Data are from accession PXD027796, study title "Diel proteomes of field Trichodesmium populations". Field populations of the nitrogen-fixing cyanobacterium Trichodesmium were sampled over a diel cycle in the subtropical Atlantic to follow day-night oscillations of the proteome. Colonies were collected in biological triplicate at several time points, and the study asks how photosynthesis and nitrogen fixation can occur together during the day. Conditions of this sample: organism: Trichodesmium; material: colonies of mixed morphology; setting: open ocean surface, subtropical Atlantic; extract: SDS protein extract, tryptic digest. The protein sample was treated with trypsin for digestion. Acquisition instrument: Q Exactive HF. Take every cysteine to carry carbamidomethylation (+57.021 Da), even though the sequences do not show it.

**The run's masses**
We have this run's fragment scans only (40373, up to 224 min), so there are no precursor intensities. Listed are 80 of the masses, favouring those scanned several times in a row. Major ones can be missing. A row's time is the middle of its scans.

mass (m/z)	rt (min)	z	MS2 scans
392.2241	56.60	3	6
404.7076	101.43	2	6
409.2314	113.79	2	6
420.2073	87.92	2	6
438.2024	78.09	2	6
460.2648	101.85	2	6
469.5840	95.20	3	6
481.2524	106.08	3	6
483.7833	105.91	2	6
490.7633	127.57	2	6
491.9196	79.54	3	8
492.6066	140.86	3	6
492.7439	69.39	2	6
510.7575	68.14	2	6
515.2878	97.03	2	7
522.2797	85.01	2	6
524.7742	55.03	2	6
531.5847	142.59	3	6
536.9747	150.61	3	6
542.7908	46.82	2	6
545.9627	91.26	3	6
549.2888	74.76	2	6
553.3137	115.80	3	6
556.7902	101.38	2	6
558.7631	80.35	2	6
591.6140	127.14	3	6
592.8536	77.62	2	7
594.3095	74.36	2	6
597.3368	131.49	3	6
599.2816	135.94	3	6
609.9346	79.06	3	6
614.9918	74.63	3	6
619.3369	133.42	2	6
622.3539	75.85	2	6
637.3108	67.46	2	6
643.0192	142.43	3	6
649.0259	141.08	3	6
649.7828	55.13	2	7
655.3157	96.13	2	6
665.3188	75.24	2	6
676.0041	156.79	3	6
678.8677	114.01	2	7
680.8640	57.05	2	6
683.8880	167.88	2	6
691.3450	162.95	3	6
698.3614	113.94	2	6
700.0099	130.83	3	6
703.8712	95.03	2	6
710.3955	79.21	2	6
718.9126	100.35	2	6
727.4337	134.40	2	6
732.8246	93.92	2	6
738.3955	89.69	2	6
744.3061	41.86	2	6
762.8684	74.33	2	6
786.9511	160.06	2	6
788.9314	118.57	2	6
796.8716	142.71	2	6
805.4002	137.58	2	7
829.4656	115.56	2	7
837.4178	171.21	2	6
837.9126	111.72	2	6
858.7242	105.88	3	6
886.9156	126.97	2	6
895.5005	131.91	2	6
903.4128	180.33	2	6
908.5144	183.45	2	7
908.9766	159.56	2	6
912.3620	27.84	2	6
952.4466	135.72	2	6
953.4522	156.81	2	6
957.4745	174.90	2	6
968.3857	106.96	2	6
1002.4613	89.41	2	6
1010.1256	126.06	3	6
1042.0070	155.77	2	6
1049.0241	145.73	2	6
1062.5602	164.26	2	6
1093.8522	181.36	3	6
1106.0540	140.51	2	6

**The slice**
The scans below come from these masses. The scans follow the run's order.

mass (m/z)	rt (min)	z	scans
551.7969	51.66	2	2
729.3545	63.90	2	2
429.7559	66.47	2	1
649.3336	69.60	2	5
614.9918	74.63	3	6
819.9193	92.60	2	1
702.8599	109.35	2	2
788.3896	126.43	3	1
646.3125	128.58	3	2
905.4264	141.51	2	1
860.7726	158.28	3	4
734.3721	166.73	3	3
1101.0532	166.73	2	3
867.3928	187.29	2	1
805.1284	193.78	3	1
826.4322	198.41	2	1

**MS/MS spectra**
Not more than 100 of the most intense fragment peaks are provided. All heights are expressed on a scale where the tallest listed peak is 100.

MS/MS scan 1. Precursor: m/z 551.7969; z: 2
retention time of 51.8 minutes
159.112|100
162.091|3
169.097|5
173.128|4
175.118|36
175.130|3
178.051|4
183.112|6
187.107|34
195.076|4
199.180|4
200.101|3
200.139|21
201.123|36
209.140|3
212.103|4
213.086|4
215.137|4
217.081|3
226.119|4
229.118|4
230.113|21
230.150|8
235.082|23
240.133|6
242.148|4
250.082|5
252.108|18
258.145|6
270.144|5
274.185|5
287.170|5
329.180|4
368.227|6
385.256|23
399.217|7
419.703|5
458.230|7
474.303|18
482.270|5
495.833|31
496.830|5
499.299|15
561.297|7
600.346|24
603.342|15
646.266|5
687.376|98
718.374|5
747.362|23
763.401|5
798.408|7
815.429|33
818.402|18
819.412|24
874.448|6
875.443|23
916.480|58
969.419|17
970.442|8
Top hit: SVTQSTNPLR
Probability: 99%
Close rivals: none close
Annotation: y1 (175.118), y3 (385.256), y4 (499.299), y5 (600.346), y6 (687.376), y7 (815.429), y8 (916.480), b2 (187.107), y3-NH3 (368.227), y4-NH3 (482.270), y7-NH3 (798.408), y7-H2O++ (399.217), b2-H2O (169.097), b3-H2O (270.144), a2 (159.112), int VT-CO (173.128), int VT-H2O (183.112), int VT (201.123), int NP (212.103), int TQ (230.113), int VTQ (329.180)

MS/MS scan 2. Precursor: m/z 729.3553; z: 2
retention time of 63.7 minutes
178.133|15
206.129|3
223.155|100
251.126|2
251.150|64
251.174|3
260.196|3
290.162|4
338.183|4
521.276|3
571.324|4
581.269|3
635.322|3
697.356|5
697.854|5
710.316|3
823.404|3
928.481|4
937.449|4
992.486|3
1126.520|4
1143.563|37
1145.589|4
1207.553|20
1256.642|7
Top hit: HISQDELNNM[Oxidation]LK
Probability: 99%
Close rivals: none close
Annotation: y2 (260.196), y4 (521.276), y5 (635.322), y8 (992.486), y10 (1207.553), b2 (251.150), b3 (338.183), b5 (581.269), b6 (710.316), b7 (823.404), b8 (937.449), y5-CH4SO (571.324), y8-CH4SO (928.481), y10-CH4SO (1143.563), a2 (223.155), precursor-CH4SO++ (697.356), precursor-CH4SO++ 13C (697.854)

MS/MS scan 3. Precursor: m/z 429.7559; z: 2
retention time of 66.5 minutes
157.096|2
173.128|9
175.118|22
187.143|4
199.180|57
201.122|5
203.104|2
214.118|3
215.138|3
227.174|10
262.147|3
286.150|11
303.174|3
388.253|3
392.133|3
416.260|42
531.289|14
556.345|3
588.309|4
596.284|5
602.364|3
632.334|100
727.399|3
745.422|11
Top hit: LITDIQR
Probability: 99%
Close rivals: none close
Annotation: y1 (175.118), y2 (303.174), y3 (416.260), y4 (531.289), y5 (632.334), y6 (745.422), b2 (227.174), y2-NH3 (286.150), y6-H2O (727.399), a2 (199.180), int IT-CO (187.143), int IT (215.138)

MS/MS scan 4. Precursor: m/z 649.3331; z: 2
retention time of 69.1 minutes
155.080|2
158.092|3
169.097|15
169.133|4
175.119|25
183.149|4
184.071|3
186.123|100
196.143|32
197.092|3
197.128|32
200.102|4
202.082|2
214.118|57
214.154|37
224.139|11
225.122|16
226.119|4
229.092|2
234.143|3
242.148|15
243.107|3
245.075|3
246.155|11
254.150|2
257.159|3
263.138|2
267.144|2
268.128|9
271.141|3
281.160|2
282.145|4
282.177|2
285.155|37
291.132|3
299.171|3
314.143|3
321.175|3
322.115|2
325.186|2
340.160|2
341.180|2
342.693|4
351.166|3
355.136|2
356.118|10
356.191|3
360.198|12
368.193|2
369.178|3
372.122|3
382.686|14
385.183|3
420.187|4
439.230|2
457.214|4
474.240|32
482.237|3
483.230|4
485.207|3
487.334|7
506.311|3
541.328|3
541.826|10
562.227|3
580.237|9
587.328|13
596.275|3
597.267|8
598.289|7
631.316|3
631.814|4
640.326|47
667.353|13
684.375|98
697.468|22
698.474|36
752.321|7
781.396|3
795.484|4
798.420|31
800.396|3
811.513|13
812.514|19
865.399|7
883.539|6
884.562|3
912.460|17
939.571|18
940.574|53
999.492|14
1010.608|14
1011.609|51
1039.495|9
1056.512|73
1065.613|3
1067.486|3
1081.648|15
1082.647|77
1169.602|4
Top hit: QLGSNNPLNNAR
Probability: 99%
Close rivals: none close
Annotation: y1 (175.119), y2 (246.155), y3 (360.198), y4 (474.240), y5 (587.328), y6 (684.375), y6++ (342.693), y7 (798.420), y8 (912.460), y9 (999.492), y10 (1056.512), y11 (1169.602), b2 (242.148), b3 (299.171), y1-NH3 (158.092), y4-NH3 (457.214), y6-NH3 (667.353), y7-NH3 (781.396), y10-NH3 (1039.495), b2-H2O (224.139), b2-NH3 (225.122), b3-H2O (281.160), b3-NH3 (282.145), b4-H2O (368.193), b4-NH3 (369.178), b5-H2O (482.237), b6-H2O (596.275), b6-NH3 (597.267), a2 (214.154), precursor-H2O++ (640.326), int NPL (325.186), int NNPL (439.230)

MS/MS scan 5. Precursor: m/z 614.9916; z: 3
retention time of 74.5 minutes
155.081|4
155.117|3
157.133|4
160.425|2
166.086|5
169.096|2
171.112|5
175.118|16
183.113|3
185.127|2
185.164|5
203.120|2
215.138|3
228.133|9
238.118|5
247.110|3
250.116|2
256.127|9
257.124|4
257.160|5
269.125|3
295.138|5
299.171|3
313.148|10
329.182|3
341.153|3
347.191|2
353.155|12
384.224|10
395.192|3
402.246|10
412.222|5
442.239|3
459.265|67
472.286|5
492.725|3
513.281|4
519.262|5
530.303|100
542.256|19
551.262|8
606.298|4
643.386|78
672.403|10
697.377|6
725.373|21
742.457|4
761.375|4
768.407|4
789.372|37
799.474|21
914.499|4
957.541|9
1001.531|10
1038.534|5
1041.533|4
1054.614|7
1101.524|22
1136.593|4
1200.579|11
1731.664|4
Top hit: VM[Oxidation]MRPASPGTGVIAGGAVR
Probability: 85%
Close rivals: VMM[Oxidation]RPASPGTGVIAGGAVR - 10%
These differ only in where the modification sits.
Annotation under the best match: y1 (175.118), y4 (402.246), y5 (459.265), y6 (530.303), y7 (643.386), y8 (742.457), y9 (799.474), y11 (957.541), b2 (247.110), b7 (789.372), b7++ (395.192), b11 (1101.524), b11++ (551.262), b12 (1200.579), y2-NH3 (257.160), y5-NH3 (442.239), y6-NH3 (513.281), b2-CH4SO (183.113), b7-CH4SO (725.373), b11-H2O++ (542.256), a7 (761.375), int PG (155.081), int IA-CO (157.133), int PA (169.096), int AV (171.112), int IA (185.127), int GAV (228.133), int PAS-H2O (238.118), int PAS (256.127), int AGGA (257.124), int IAGG (299.171), int ASPG (313.148)

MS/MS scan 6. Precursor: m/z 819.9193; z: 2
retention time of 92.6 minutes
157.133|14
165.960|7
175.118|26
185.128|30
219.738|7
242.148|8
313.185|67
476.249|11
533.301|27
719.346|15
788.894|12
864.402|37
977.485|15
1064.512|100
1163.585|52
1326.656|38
Top hit: ALQYVSLSEDTKER
Probability: 99%
Close rivals: none close
Annotation: y1 (175.118), y4 (533.301), y7 (864.402), y8 (977.485), y9 (1064.512), y10 (1163.585), y11 (1326.656), b2 (185.128), b3 (313.185), b4 (476.249), y12-NH3++ (719.346), a2 (157.133), int LQ (242.148)

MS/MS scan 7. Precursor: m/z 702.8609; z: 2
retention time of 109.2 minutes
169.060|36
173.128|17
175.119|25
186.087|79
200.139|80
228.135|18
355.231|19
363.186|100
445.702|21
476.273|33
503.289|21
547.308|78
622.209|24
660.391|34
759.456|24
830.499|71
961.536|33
Top hit: GQNGSMAVLAISEK
Probability: 99%
Close rivals: none close
Annotation: y3 (363.186), y4 (476.273), y5 (547.308), y6 (660.391), y7 (759.456), y8 (830.499), y9 (961.536), b2 (186.087), b2-NH3 (169.060), int AVLA (355.231)

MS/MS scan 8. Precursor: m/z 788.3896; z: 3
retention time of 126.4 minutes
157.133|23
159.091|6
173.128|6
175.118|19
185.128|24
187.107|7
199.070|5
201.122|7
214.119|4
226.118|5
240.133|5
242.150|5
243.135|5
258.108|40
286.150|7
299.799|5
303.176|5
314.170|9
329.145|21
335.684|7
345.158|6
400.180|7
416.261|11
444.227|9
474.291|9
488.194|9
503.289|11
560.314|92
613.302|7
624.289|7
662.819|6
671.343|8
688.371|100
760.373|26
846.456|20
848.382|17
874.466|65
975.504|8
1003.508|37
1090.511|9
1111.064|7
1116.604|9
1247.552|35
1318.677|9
Top hit: AADAAGRFPSTSDLESVQGSIQR
Probability: 99%
Close rivals: none close
Annotation: y1 (175.118), y2 (303.176), y3 (416.261), y4 (503.289), y5 (560.314), y6 (688.371), y8 (874.466), y9 (1003.508), y10 (1116.604), y12 (1318.677), y21++ (1111.064), b3 (258.108), b4 (329.145), b5 (400.180), b7 (613.302), b8 (760.373), b13 (1247.552), b13++ (624.289), y2-NH3 (286.150), y6-NH3 (671.343), y6-H2O++ (335.684), int SI-CO (173.128), int SV (187.107), int SI (201.122), int IQ (242.150), int LE (243.135), int PSTSD (488.194)

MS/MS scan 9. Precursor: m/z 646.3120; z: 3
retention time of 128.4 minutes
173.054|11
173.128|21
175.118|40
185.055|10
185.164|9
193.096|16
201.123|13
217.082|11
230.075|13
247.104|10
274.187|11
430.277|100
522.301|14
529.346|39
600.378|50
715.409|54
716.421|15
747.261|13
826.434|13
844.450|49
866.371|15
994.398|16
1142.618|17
Top hit: DGGQNWHAQVEDAVGVVR
Probability: 99%
Close rivals: none close
Annotation: y1 (175.118), y2 (274.187), y4 (430.277), y5 (529.346), y6 (600.378), y7 (715.409), y8 (844.450), y11 (1142.618), b2 (173.054), b3 (230.075), b8 (866.371), b9 (994.398), y8-H2O (826.434)

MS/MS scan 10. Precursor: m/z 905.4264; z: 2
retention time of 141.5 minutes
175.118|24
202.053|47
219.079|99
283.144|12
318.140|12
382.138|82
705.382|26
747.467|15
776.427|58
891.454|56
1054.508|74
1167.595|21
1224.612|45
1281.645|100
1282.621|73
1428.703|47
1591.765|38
Top hit: AM[Oxidation]YFGGLYDATTQTVR
Probability: 99%
Close rivals: none close
Annotation: y1 (175.118), y6 (705.382), y7 (776.427), y8 (891.454), y9 (1054.508), y10 (1167.595), y11 (1224.612), y12 (1281.645), y13 (1428.703), y14 (1591.765), b2 (219.079), b3 (382.138), b3-CH4SO (318.140)

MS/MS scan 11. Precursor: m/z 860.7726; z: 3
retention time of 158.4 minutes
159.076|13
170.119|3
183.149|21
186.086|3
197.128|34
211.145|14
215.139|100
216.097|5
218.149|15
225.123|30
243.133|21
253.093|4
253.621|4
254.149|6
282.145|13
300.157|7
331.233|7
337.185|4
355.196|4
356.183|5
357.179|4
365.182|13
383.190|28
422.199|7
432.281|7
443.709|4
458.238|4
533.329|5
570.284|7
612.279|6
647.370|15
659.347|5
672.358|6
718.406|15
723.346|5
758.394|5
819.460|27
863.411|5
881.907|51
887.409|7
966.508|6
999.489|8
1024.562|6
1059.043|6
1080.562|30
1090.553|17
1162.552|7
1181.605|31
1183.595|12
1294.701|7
Top hit: EIGTPIIM[Oxidation]HDYLTGGFTANTTLAK
Probability: 98%
Close rivals: none close
Annotation: y2 (218.149), y3 (331.233), y4 (432.281), y5 (533.329), y6 (647.370), y7 (718.406), y8 (819.460), y11 (1080.562), y12 (1181.605), y13 (1294.701), y20++ (1090.553), b2 (243.133), b3 (300.157), b2-H2O (225.123), b3-H2O (282.145), b4-H2O (383.190), a2 (215.139), int GT (159.076), int PI-CO (183.149), int AN (186.086), int PI (211.145), int NT (216.097), int HD (253.093), int PIIM[Oxidation]HD (723.346)

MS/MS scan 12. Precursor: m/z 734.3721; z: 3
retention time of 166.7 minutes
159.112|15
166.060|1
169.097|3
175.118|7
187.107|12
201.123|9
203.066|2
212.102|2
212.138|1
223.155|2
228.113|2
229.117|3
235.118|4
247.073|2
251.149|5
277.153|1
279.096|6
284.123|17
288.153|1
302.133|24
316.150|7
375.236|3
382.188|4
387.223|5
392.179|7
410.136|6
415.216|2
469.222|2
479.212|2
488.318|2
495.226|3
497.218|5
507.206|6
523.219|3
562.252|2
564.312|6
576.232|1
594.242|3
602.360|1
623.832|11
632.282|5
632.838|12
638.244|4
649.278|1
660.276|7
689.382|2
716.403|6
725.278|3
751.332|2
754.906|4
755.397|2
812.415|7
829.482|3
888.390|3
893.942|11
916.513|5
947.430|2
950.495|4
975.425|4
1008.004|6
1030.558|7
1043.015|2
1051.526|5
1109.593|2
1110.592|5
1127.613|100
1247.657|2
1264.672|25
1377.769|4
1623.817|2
Top hit: VSDLYDMIHPNSLNNLTVR
Probability: 99%
Close rivals: none close
Annotation: y1 (175.118), y3 (375.236), y4 (488.318), y5 (602.360), y6 (716.403), y7 (829.482), y8 (916.513), y9 (1030.558), y10 (1127.613), y10++ (564.312), y11 (1264.672), y11++ (632.838), y12 (1377.769), y12++ (689.382), y13++ (754.906), y14 (1623.817), y14++ (812.415), y15++ (893.942), y16++ (950.495), y17++ (1008.004), y18++ (1051.526), b2 (187.107), b3 (302.133), b4 (415.216), y10-H2O (1109.593), y10-NH3 (1110.592), y11-NH3 (1247.657), y11-H2O++ (623.832), y18-NH3++ (1043.015), b2-H2O (169.097), b3-H2O (284.123), a2 (159.112), a4 (387.223), int SL (201.123), int SD (203.066), int PN (212.102), int IH-CO (223.155), int DL (229.117), int HP (235.118), int DM (247.073), int IH (251.149), int LY (277.153), int YD (279.096), int SDL (316.150), int MIH (382.188), int DLY (392.179), int YDM (410.136), int SDLY (479.212), int DMIH (497.218), int DLYD (507.206), int LYDM (523.219)

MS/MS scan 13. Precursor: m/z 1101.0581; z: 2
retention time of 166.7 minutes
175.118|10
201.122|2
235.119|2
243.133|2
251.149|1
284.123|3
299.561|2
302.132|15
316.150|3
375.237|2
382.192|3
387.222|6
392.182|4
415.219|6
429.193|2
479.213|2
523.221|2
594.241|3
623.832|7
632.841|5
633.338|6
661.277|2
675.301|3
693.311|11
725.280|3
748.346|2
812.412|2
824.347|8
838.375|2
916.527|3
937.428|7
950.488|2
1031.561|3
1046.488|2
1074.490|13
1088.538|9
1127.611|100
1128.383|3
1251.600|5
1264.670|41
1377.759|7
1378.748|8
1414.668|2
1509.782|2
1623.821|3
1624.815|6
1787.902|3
The same neutral mass as scan 12, at another charge and at about the same time. Shared peaks include that scan's y8, y10, y11, y11++, y12, y14, y14++ and y16++.
Top hit: VSDLYDMIHPNSLNNLTVR
Probability: 99%
Close rivals: none close
Annotation: y1 (175.118), y3 (375.237), y8 (916.527), y10 (1127.611), y11 (1264.670), y11++ (632.841), y12 (1377.759), y14 (1623.821), y14++ (812.412), y16++ (950.488), b3 (302.132), b4 (415.219), b6 (693.311), b7 (824.347), b8 (937.428), b9 (1074.490), y11-H2O++ (623.832), b3-H2O (284.123), b6-H2O (675.301), a4 (387.222), a9 (1046.488), int SL (201.122), int HP (235.119), int IH (251.149), int SDL (316.150), int MIH (382.192), int DLY (392.182), int SDLY (479.213), int LYDM (523.221), y11++ 13C (633.338)

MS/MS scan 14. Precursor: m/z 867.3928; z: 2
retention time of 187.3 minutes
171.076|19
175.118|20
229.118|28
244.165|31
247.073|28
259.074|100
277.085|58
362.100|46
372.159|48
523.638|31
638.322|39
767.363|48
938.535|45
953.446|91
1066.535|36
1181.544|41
Top hit: EM[Oxidation]IYDLWEAATGYR
Probability: 99%
Close rivals: none close
Annotation: y1 (175.118), y6 (638.322), y7 (767.363), y8 (953.446), y9 (1066.535), y10 (1181.544), b2 (277.085), b2-H2O (259.074), b3-H2O (372.159), int DL (229.118)

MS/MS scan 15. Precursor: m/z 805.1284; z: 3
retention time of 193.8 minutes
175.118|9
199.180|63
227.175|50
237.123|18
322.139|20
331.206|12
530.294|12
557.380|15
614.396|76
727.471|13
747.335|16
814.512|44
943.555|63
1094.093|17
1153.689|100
Top hit: LITYGLLAGDKDPIESIGLIGVR
Probability: 90%
Close rivals: none close
Annotation: y1 (175.118), y3 (331.206), y5 (557.380), y6 (614.396), y8 (814.512), y9 (943.555), y11 (1153.689), y21++ (1094.093), b2 (227.175), b5-H2O (530.294), a2 (199.180), int TYG (322.139)

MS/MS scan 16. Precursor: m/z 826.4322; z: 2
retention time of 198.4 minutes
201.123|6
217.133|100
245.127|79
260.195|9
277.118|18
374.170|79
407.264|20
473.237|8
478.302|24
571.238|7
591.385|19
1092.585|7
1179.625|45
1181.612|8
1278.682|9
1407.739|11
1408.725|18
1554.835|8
Top hit: PFEVSDADTVLAFLK
Probability: 99%
Close rivals: none close
Annotation: y2 (260.195), y3 (407.264), y4 (478.302), y5 (591.385), y10 (1092.585), y11 (1179.625), y12 (1278.682), y13 (1407.739), b2 (245.127), b3 (374.170), b4 (473.237), a2 (217.133), int TV (201.123), int FE (277.118)

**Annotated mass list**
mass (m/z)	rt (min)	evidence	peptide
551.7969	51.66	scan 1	SVTQSTNPLR
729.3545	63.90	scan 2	HISQDELNNM[Oxidation]LK
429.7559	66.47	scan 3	LITDIQR
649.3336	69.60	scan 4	QLGSNNPLNNAR
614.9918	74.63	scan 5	VM[Oxidation]MRPASPGTGVIAGGAVR (site uncertain)
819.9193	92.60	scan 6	ALQYVSLSEDTKER
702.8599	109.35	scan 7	GQNGSMAVLAISEK
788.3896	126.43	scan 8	AADAAGRFPSTSDLESVQGSIQR
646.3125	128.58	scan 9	DGGQNWHAQVEDAVGVVR
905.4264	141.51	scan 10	AM[Oxidation]YFGGLYDATTQTVR
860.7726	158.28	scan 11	EIGTPIIM[Oxidation]HDYLTGGFTANTTLAK
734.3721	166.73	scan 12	VSDLYDMIHPNSLNNLTVR
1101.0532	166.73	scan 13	VSDLYDMIHPNSLNNLTVR
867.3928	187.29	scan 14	EM[Oxidation]IYDLWEAATGYR
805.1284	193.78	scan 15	LITYGLLAGDKDPIESIGLIGVR
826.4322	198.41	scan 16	PFEVSDADTVLAFLK